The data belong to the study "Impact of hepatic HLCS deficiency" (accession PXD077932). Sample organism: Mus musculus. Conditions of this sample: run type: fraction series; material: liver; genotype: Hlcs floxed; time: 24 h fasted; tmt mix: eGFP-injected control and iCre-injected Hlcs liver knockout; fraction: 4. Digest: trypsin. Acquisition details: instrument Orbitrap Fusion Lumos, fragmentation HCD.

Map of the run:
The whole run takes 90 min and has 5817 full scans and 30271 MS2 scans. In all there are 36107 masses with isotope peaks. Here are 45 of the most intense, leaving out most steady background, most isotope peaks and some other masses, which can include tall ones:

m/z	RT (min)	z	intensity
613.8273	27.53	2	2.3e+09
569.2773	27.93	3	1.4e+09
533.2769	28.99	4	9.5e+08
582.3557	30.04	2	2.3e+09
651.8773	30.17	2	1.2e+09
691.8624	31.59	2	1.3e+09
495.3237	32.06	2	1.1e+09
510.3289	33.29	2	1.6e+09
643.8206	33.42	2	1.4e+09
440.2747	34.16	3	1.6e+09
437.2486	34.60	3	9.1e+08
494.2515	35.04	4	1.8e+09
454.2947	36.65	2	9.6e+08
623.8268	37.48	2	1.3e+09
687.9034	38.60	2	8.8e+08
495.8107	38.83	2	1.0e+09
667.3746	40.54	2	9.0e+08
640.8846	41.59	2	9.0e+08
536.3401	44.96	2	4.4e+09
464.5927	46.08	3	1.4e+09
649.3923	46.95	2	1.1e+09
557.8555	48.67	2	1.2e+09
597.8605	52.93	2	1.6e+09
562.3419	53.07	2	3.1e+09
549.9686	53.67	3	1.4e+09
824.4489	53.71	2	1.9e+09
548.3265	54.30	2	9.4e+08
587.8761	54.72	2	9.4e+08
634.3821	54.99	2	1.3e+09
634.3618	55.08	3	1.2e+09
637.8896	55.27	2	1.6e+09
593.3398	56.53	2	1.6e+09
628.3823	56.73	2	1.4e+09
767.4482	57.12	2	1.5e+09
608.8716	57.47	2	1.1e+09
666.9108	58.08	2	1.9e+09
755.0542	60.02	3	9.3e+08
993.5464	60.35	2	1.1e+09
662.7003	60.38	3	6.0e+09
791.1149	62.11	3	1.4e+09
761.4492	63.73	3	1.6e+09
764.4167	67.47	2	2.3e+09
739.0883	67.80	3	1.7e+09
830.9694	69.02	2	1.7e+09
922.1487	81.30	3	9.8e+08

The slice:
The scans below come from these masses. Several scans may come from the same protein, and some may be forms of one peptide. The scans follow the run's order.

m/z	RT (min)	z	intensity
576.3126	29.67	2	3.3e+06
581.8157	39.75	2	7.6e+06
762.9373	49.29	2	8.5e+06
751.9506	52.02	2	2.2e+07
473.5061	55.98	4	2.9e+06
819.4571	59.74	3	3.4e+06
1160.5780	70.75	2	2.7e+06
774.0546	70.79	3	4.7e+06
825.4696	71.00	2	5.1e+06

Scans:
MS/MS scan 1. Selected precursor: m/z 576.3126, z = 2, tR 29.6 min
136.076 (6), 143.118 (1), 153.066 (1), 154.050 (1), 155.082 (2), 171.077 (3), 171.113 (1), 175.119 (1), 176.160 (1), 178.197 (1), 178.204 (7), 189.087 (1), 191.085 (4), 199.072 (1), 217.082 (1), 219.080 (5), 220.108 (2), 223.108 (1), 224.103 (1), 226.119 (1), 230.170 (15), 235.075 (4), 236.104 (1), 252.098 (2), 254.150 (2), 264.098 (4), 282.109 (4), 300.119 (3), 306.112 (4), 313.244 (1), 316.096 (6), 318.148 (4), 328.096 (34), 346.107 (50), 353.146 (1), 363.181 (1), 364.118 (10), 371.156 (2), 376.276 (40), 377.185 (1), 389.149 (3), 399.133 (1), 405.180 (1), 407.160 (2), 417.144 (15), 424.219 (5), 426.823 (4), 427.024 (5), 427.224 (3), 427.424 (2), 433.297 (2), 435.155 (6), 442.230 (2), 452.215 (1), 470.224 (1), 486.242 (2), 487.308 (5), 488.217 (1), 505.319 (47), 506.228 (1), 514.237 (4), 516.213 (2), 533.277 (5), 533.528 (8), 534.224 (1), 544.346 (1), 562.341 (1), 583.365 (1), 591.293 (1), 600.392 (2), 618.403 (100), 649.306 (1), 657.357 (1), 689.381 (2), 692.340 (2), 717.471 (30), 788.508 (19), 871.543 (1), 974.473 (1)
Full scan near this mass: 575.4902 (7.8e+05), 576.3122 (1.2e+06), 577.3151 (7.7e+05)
Assignment: ESM[+15.9949]AVLEK[+229.1629] (secure)
From: Calcium-binding protein 39 (Cab39, Q06138)
Annotation: y1 = 376.276 | y2 = 505.319 | y3 = 618.403 | y4 = 717.471 | y5 = 788.508 | b2 = 217.082 | b3 = 364.118 | b4 = 435.155 | b5 = 534.224 | y2-H2O = 487.308 | y3-H2O = 600.392 | y6-CH4SO = 871.543 | b2-H2O = 199.072 | b3-CH4SO = 300.119 | b3-H2O = 346.107 | b4-CH4SO = 371.156 | b4-H2O = 417.144 | b5-CH4SO = 470.224 | b5-H2O = 516.213 | a2 = 189.087 | a4 = 407.160 | a5 = 506.228 | internal AV-CO = 143.118 | internal AV = 171.113 | internal M[+15.9949]A-CO = 191.085 | internal M[+15.9949]A = 219.080 | internal SM[+15.9949] = 235.075 | internal SM[+15.9949]A = 306.112 | internal M[+15.9949]AV = 318.148 | internal SM[+15.9949]AV = 405.180 | cleaved tag = 230.170

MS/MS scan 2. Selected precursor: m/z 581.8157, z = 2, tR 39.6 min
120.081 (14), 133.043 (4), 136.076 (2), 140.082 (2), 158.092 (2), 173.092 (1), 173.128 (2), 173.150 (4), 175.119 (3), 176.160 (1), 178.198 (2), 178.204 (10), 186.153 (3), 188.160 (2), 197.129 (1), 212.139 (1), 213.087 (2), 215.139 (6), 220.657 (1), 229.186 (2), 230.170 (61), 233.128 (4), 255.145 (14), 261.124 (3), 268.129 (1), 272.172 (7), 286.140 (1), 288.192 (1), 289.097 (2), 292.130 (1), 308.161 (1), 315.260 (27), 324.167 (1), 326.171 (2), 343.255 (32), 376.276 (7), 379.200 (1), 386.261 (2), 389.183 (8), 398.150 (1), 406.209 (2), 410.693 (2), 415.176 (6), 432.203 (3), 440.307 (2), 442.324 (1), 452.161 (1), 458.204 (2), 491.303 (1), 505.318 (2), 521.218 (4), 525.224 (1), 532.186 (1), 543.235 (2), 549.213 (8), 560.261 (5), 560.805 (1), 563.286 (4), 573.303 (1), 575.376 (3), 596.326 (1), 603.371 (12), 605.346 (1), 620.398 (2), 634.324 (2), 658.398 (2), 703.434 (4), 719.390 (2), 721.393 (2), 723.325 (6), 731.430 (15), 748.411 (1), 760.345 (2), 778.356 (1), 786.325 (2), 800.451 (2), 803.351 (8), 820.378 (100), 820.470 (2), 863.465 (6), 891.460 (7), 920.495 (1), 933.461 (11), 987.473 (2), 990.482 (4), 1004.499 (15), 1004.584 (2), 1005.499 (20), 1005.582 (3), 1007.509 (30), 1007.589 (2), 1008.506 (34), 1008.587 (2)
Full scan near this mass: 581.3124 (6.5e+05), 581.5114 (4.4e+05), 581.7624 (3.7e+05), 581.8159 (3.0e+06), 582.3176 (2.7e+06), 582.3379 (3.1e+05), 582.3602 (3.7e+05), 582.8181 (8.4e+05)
Assignment: [+229.1629]-LPYQC[+57.0215]PR (secure)
From: Complement factor I (Cfi, Q61129)
Annotation: y1 = 175.119 | y2 = 272.172 | y3 = 432.203 | y4 = 560.261 | y5 = 723.325 | y6 = 820.378 | y6 2+ = 410.693 | b1 = 343.255 | b2 = 440.307 | b3 = 603.371 | b4 = 731.430 | b5 = 891.460 | y1-NH3 = 158.092 | y2-NH3 = 255.145 | y3-NH3 = 415.176 | y4-NH3 = 543.235 | y6-NH3 = 803.351 | a1 = 315.260 | a3 = 575.376 | a4 = 703.434 | a5 = 863.465 | p-NH3 2+ = 573.303 | internal PY-CO = 233.128 | internal PY = 261.124 | internal QC[+57.0215] = 289.097 | internal YQ = 292.130 | internal PYQ = 389.183 | internal YQC[+57.0215] = 452.161 | internal PYQC[+57.0215] = 549.213 | immonium C(cam) = 133.043 | immonium Y = 136.076 | cleaved tag = 230.170

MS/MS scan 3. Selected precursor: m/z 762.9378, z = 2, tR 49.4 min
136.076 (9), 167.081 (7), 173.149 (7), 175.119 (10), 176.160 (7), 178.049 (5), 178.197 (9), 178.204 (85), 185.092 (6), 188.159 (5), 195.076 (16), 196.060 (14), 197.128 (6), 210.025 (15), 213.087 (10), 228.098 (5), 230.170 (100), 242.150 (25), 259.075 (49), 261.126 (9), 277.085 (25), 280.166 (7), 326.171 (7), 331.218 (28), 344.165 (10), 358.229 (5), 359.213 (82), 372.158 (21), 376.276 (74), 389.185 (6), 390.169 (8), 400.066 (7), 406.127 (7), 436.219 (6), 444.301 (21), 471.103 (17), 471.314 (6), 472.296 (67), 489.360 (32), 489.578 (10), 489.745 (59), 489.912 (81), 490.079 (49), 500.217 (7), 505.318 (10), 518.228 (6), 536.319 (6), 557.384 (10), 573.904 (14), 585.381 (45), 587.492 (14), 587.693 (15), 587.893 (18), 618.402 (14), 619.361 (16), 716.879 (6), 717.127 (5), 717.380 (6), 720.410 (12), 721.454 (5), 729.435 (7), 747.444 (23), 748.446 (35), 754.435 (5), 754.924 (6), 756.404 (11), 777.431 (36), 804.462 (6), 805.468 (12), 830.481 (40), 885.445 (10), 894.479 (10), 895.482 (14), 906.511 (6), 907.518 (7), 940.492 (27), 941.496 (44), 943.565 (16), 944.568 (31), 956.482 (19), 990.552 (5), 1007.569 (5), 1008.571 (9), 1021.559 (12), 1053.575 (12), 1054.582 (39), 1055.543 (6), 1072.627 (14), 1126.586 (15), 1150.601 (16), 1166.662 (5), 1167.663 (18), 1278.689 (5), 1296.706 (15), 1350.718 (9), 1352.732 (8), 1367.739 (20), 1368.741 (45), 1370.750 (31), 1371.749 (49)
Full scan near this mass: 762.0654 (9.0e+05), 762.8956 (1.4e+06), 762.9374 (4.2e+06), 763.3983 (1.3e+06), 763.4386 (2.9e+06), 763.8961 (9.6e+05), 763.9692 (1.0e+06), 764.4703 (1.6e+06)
Assignment: [+229.1629]-EILYGTNEK[+229.1629] (secure)
From: Calcium-binding protein 39 (Cab39, Q06138)
Annotation: y1 = 376.276 | y2 = 505.318 | y3 = 619.361 | y4 = 720.410 | y5 = 777.431 | y6 = 940.492 | y7 = 1053.575 | y8 = 1166.662 | b1 = 359.213 | b2 = 472.296 | b3 = 585.381 | b4 = 748.446 | b5 = 805.468 | b6 = 906.511 | a1 = 331.218 | a2 = 444.301 | a3 = 557.384 | immonium Y = 136.076 | cleaved tag = 230.170 | b6 iso1 = 907.518

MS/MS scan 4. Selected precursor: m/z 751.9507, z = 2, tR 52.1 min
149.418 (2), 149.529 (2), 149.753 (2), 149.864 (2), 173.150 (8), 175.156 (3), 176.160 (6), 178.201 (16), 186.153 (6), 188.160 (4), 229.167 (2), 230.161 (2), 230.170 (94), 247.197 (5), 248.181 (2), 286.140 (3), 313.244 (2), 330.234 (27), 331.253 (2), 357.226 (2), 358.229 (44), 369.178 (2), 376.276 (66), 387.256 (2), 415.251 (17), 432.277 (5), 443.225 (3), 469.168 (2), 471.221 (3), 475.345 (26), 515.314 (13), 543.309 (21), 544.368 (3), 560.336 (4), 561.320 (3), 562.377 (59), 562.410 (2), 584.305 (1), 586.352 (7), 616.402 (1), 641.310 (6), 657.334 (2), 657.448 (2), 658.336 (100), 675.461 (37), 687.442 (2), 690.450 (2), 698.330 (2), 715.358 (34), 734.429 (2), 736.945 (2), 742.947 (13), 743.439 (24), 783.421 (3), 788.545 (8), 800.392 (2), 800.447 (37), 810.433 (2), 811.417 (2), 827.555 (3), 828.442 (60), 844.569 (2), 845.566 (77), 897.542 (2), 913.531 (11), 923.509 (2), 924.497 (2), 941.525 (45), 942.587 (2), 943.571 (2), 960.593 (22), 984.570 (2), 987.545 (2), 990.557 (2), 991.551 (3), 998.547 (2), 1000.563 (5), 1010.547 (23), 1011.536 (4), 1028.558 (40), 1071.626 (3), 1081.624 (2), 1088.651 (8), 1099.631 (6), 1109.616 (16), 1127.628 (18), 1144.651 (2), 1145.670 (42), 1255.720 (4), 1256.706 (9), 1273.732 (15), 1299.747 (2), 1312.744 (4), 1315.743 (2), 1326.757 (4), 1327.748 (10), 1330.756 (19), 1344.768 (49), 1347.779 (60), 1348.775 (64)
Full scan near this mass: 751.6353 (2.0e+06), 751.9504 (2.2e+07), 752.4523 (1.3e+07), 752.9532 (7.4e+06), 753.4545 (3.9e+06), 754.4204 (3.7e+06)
Assignment: [+229.1629]-QGQDGLLSVK[+229.1629] (secure)
From: Endoplasmic reticulum resident protein 29 (Erp29, P57759)
Annotation: y1 = 376.276 | y2 = 475.345 | y3 = 562.377 | y4 = 675.461 | y5 = 788.545 | y6 = 845.566 | y7 = 960.593 | y8 = 1088.651 | y9 = 1145.670 | b1 = 358.229 | b2 = 415.251 | b3 = 543.309 | b4 = 658.336 | b5 = 715.358 | b6 = 828.442 | b7 = 941.525 | b8 = 1028.558 | b9 = 1127.628 | y3-H2O = 544.368 | y4-H2O = 657.448 | y6-H2O = 827.555 | y7-H2O = 942.587 | y7-NH3 = 943.571 | y8-NH3 = 1071.626 | b4-NH3 = 641.310 | b5-NH3 = 698.330 | b6-H2O = 810.433 | b6-NH3 = 811.417 | b7-H2O = 923.509 | b7-NH3 = 924.497 | b8-H2O = 1010.547 | b8-NH3 = 1011.536 | b9-H2O = 1109.616 | a1 = 330.234 | a2 = 387.256 | a3 = 515.314 | a6 = 800.447 | a7 = 913.531 | a8 = 1000.563 | a9 = 1099.631 | p-H2O 2+ = 742.947 | p-NH3 2+ = 743.439 | internal DGL = 286.140 | cleaved tag = 230.170

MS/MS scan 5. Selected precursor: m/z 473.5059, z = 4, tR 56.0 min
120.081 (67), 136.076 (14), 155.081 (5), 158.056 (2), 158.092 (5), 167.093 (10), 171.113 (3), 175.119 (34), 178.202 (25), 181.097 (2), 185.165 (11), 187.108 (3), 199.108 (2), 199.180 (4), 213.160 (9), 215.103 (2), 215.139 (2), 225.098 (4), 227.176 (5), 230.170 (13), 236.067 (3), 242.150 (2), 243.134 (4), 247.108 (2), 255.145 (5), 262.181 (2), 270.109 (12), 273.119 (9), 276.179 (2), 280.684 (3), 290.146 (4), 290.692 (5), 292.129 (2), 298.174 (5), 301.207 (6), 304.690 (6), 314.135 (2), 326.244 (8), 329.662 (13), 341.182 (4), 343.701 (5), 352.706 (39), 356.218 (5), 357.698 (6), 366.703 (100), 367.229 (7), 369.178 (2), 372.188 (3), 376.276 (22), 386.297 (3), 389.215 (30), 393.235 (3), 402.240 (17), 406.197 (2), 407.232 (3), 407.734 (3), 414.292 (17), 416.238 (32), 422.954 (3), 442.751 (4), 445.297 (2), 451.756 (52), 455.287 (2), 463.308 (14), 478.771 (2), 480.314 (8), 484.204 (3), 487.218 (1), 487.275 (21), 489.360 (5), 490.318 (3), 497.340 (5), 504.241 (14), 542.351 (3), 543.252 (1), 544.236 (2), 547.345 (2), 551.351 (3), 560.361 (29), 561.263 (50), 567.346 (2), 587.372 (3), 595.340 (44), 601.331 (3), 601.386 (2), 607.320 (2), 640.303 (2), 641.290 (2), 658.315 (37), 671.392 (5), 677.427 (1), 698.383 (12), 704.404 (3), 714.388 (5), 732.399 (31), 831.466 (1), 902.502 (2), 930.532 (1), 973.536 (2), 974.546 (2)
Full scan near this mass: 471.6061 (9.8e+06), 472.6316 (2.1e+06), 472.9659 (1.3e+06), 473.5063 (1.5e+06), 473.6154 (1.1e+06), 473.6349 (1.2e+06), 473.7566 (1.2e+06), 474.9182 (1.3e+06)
Assignment: [+229.1629]-HLDHVAALFPGDVDR (secure)
From: Glycogen phosphorylase, brain form (Pygb, Q8CI94)
Annotation: y1 = 175.119 | y2 = 290.146 | y3 = 389.215 | y4 = 504.241 | y5 = 561.263 | y6 = 658.315 | y6 2+ = 329.662 | b1 = 367.229 | b2 = 480.314 | b3 = 595.340 | b3 2+ = 298.174 | b4 = 732.399 | b4 2+ = 366.703 | b5 = 831.466 | b5 2+ = 416.238 | b6 = 902.502 | b6 2+ = 451.756 | b7 = 973.536 | b7 2+ = 487.275 | y1-NH3 = 158.092 | y2-NH3 = 273.119 | y3-NH3 = 372.188 | y4-NH3 = 487.218 | y5-H2O = 543.252 | y5-NH3 = 544.236 | y6-H2O = 640.303 | y6-NH3 = 641.290 | b4-H2O = 714.388 | b4-H2O 2+ = 357.698 | b5-H2O 2+ = 407.232 | b6-H2O 2+ = 442.751 | a3 = 567.346 | a4 = 704.404 | internal PG = 155.081 | internal VA = 171.113 | internal DV-CO = 187.108 | internal DV = 215.103 | internal VAA = 242.150 | internal PGD = 270.109 | internal PGDV = 369.178 | internal PGDVD = 484.204 | immonium F = 120.081 | cleaved tag = 230.170

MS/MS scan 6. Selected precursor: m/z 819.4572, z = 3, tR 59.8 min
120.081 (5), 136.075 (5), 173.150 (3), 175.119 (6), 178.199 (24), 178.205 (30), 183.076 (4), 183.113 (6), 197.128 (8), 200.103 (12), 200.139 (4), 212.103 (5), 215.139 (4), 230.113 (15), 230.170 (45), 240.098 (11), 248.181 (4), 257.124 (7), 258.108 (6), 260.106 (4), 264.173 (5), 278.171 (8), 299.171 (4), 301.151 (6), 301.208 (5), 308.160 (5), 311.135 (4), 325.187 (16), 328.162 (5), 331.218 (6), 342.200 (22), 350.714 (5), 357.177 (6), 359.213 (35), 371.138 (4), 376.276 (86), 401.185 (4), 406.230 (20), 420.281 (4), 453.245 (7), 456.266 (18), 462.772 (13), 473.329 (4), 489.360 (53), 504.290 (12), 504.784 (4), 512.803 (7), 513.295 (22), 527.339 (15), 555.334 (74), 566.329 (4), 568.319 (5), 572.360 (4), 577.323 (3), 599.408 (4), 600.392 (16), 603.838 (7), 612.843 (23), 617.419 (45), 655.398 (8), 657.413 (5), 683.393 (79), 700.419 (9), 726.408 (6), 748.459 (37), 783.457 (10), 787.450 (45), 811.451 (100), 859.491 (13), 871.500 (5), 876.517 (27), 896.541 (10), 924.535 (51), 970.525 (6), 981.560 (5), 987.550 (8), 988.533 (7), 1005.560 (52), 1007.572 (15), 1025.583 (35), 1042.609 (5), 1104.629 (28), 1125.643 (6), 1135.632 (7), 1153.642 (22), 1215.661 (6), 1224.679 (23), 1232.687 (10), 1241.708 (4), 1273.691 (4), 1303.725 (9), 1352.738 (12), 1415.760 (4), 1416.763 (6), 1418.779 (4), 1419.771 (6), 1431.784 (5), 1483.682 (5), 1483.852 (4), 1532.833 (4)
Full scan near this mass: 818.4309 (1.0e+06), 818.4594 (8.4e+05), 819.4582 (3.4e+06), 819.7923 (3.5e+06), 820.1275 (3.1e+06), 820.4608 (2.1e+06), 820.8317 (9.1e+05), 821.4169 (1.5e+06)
Assignment: [+229.1629]-EPVQQLTQAQVEQMQLK[+229.1629] (secure)
From: Spermidine synthase (Srm, Q64674)
Annotation: y1 = 376.276 | y2 = 489.360 | y3 = 617.419 | y4 = 748.459 | y5 = 876.517 | y6 = 1005.560 | y7 = 1104.629 | y8 = 1232.687 | y9 = 1303.725 | y10 = 1431.784 | y11 = 1532.833 | b1 = 359.213 | b2 = 456.266 | b3 = 555.334 | b4 = 683.393 | b5 = 811.451 | b6 = 924.535 | b7 = 1025.583 | b8 = 1153.642 | b9 = 1224.679 | b10 = 1352.738 | y3-H2O = 599.408 | y3-NH3 = 600.392 | y5-NH3 = 859.491 | y6-H2O = 987.550 | y6-NH3 = 988.533 | y8-NH3 = 1215.661 | b7-H2O = 1007.572 | b8-H2O = 1135.632 | a1 = 331.218 | a3 = 527.339 | a4 = 655.398 | a5 = 783.457 | a6 = 896.541 | a8 = 1125.643 | internal PV = 197.128 | internal QA = 200.103 | internal TQ-H2O = 212.103 | internal LT = 215.139 | internal TQ = 230.113 | internal EQ-H2O = 240.098 | internal QQ = 257.124 | internal EQ = 258.108 | internal QM = 260.106 | internal AQV = 299.171 | internal TQA = 301.151 | internal PVQ = 325.187 | internal QAQ = 328.162 | internal QVE = 357.177 | internal PVQQ = 453.245 | internal PVQQL = 566.329 | cleaved tag = 230.170

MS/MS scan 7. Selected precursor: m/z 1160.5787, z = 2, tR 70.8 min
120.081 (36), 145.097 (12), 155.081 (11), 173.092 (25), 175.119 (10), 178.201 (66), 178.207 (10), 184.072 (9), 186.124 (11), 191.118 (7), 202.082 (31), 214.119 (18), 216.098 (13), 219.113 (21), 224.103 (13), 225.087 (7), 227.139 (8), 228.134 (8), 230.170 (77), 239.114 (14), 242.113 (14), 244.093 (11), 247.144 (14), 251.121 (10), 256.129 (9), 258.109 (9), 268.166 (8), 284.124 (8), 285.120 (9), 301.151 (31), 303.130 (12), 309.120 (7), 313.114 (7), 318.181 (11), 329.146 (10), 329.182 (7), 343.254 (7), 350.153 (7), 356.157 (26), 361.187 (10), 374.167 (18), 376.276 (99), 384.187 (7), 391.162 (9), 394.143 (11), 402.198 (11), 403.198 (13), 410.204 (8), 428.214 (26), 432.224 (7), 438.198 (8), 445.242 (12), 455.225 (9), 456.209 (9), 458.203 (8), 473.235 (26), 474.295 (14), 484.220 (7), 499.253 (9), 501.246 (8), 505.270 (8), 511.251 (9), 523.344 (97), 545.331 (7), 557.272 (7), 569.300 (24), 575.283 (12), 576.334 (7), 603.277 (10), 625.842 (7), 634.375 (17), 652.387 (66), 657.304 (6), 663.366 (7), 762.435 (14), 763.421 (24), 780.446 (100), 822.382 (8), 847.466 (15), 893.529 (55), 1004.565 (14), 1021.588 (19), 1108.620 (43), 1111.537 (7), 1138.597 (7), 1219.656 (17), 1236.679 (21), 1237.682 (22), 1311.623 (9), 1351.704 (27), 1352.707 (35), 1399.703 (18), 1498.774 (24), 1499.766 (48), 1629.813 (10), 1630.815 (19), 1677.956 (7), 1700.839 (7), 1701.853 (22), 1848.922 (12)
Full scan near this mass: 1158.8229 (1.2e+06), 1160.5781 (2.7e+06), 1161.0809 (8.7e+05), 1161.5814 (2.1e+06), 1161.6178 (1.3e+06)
Assignment: ATSNVFAMFDQSQIQEFK[+229.1629] (secure)
From: Myosin regulatory light chain 12B (Myl12b, Q3THE2) (or a close relative)
Annotation: y1 = 376.276 | y2 = 523.344 | y3 = 652.387 | y4 = 780.446 | y5 = 893.529 | y6 = 1021.588 | y7 = 1108.620 | y8 = 1236.679 | y9 = 1351.704 | y10 = 1498.774 | y11 = 1629.813 | y12 = 1700.839 | b2 = 173.092 | b4 = 374.167 | b5 = 473.235 | b8 = 822.382 | y3-H2O = 634.375 | y4-H2O = 762.435 | y4-NH3 = 763.421 | y6-NH3 = 1004.565 | y8-NH3 = 1219.656 | b2-H2O = 155.081 | b3-H2O = 242.113 | b4-H2O = 356.157 | b5-H2O = 455.225 | b5-NH3 = 456.209 | b6-NH3 = 603.277 | a2 = 145.097 | a5 = 445.242 | internal SN-H2O = 184.072 | internal NV-CO = 186.124 | internal FA-CO = 191.118 | internal SN = 202.082 | internal NV = 214.119 | internal QS = 216.098 | internal FA = 219.113 | internal DQ = 244.093 | internal VF = 247.144 | internal QE = 258.109 | internal TSN-H2O = 285.120 | internal SNV = 301.151 | internal TSN = 303.130 | internal VFA = 318.181 | internal SQI = 329.182 | internal FAM = 350.153 | internal NVF = 361.187 | internal FDQ = 391.162 | internal MFD = 394.143 | internal TSNV = 402.198 | internal NVFA = 432.224 | internal QIQE = 499.253 | immonium F = 120.081 | cleaved tag = 230.170 | y8 iso1 = 1237.682 | y9 iso1 = 1352.707 | y11 iso1 = 1630.815

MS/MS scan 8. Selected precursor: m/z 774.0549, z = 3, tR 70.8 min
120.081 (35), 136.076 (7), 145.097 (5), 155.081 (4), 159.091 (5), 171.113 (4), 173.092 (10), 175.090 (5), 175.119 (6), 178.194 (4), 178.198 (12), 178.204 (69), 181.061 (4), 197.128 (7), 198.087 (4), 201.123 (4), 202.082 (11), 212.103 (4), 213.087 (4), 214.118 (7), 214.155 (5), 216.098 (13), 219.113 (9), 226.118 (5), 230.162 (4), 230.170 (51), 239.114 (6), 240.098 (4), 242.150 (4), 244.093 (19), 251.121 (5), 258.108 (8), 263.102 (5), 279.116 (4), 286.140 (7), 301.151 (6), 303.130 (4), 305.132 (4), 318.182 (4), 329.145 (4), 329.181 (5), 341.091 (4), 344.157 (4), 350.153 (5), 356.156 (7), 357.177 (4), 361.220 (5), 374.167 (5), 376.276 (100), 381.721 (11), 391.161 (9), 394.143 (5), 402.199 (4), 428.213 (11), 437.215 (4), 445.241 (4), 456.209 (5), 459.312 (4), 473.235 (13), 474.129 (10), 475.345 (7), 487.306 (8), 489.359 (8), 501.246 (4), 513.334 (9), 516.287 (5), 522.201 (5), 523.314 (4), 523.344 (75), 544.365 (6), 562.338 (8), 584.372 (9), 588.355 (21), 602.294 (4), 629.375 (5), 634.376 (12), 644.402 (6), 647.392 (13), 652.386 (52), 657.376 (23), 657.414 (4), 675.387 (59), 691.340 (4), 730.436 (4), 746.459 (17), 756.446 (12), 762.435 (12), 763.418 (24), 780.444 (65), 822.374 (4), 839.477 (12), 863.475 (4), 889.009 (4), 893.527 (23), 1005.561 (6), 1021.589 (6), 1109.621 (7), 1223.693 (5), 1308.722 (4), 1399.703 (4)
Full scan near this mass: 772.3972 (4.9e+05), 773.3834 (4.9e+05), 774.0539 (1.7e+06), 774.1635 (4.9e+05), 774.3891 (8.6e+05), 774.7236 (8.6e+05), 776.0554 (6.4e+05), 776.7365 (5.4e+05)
Same neutral mass as scan 7, in a different charge state and at about the same time. Shared peaks include scan 7's b5, b8, y1, y2, y3, y4, y5 and y6.
Assignment: ATSNVFAMFDQSQIQEFK[+229.1629] (secure)
From: Myosin regulatory light chain 12B (Myl12b, Q3THE2) (or a close relative)
Annotation: y1 = 376.276 | y2 = 523.344 | y3 = 652.386 | y4 = 780.444 | y5 = 893.527 | y6 = 1021.589 | b2 = 173.092 | b4 = 374.167 | b5 = 473.235 | b7 = 691.340 | b8 = 822.374 | y3-H2O = 634.376 | y3-NH3 2+ = 318.182 | y4-H2O = 762.435 | y4-NH3 = 763.418 | y4-H2O 2+ = 381.721 | b2-H2O = 155.081 | b4-H2O = 356.156 | b5-NH3 = 456.209 | b6-H2O = 602.294 | a2 = 145.097 | a5 = 445.241 | internal QS-H2O = 198.087 | internal SN = 202.082 | internal NV = 214.118 | internal QI-CO = 214.155 | internal QS = 216.098 | internal FA = 219.113 | internal QE-H2O = 240.098 | internal QI = 242.150 | internal DQ = 244.093 | internal MF-CO = 251.121 | internal QE = 258.108 | internal FD = 263.102 | internal MF = 279.116 | internal SNV = 301.151 | internal TSN = 303.130 | internal SQI = 329.181 | internal QSQ = 344.157 | internal FAM = 350.153 | internal FDQ = 391.161 | internal MFD = 394.143 | internal TSNV = 402.199 | internal MFDQ = 522.201 | immonium F = 120.081 | cleaved tag = 230.170

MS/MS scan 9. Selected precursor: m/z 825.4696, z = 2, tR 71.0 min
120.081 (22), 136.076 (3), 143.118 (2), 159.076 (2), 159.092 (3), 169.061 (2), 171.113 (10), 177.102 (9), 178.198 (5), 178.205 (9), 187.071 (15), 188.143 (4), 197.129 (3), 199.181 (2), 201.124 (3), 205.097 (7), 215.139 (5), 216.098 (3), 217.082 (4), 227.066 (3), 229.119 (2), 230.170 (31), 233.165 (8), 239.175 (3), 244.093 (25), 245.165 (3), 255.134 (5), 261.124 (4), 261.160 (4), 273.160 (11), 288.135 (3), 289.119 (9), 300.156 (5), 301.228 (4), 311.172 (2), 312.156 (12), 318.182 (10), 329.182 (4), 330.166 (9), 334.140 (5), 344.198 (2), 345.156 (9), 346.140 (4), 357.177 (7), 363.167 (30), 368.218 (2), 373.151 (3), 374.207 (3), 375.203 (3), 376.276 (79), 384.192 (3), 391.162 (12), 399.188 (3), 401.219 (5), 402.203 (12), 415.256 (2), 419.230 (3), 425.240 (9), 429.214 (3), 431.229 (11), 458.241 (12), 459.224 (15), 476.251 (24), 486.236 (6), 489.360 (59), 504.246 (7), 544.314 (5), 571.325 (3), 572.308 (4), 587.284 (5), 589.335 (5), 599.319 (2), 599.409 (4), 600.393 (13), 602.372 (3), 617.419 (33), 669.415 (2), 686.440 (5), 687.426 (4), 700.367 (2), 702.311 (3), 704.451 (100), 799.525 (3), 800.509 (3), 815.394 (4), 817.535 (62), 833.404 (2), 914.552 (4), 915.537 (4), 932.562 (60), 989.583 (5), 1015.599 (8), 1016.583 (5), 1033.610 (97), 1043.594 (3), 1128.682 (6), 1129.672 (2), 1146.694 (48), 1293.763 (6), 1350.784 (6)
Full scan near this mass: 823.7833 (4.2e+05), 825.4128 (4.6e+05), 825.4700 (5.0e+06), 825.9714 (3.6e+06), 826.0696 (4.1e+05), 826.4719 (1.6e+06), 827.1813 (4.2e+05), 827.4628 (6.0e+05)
Assignment: IGEGFLTDLSQLK[+229.1629] (secure)
From: Glycogen phosphorylase, brain form (Pygb, Q8CI94)
Annotation: y1 = 376.276 | y2 = 489.360 | y3 = 617.419 | y4 = 704.451 | y5 = 817.535 | y6 = 932.562 | y7 = 1033.610 | y8 = 1146.694 | y9 = 1293.763 | y10 = 1350.784 | b2 = 171.113 | b3 = 300.156 | b4 = 357.177 | b5 = 504.246 | b8 = 833.404 | y3-H2O = 599.409 | y3-NH3 = 600.393 | y4-H2O = 686.440 | y4-NH3 = 687.426 | y5-H2O = 799.525 | y5-NH3 = 800.509 | y6-H2O = 914.552 | y6-NH3 = 915.537 | y7-H2O = 1015.599 | y7-NH3 = 1016.583 | y8-H2O = 1128.682 | y8-NH3 = 1129.672 | b5-H2O = 486.236 | b6-H2O = 599.319 | b7-H2O = 700.367 | b8-H2O = 815.394 | a2 = 143.118 | a4 = 329.182 | a5 = 476.251 | internal GE-CO = 159.076 | internal GE-H2O = 169.061 | internal GF-CO = 177.102 | internal GE = 187.071 | internal LT-H2O = 197.129 | internal LS = 201.124 | internal GF = 205.097 | internal LT = 215.139 | internal SQ = 216.098 | internal TD = 217.082 | internal DL = 229.119 | internal FL-CO = 233.165 | internal GEG = 244.093 | internal FL = 261.160 | internal LTD-H2O = 312.156 | internal GFL = 318.182 | internal LTD = 330.166 | internal EGF = 334.140 | internal GEGF = 391.162 | internal GFLT = 419.230 | immonium F = 120.081 | cleaved tag = 230.170

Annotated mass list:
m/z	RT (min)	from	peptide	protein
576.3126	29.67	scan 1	ESM[+15.9949]AVLEK[+229.1629]	Cab39
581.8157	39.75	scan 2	[+229.1629]-LPYQC[+57.0215]PR	Cfi
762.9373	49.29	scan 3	[+229.1629]-EILYGTNEK[+229.1629]	Cab39
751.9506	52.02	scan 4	[+229.1629]-QGQDGLLSVK[+229.1629]	Erp29
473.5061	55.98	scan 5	[+229.1629]-HLDHVAALFPGDVDR	Pygb
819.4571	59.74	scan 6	[+229.1629]-EPVQQLTQAQVEQMQLK[+229.1629]	Srm
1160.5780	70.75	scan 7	ATSNVFAMFDQSQIQEFK[+229.1629]	Myl12b (or a close relative)
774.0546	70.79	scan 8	ATSNVFAMFDQSQIQEFK[+229.1629]	Myl12b (or a close relative)
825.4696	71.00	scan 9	IGEGFLTDLSQLK[+229.1629]	Pygb

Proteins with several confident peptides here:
- Scans 1 and 3: 2 peptides of Calcium-binding protein 39 (Cab39, Q06138). These scans cover residues 21-28 and 52-60 of its 341 residues.
- Scans 5 and 9: 2 peptides of Glycogen phosphorylase, brain form (Pygb, Q8CI94). These scans cover residues 411-425 and 508-520 of its 843 residues.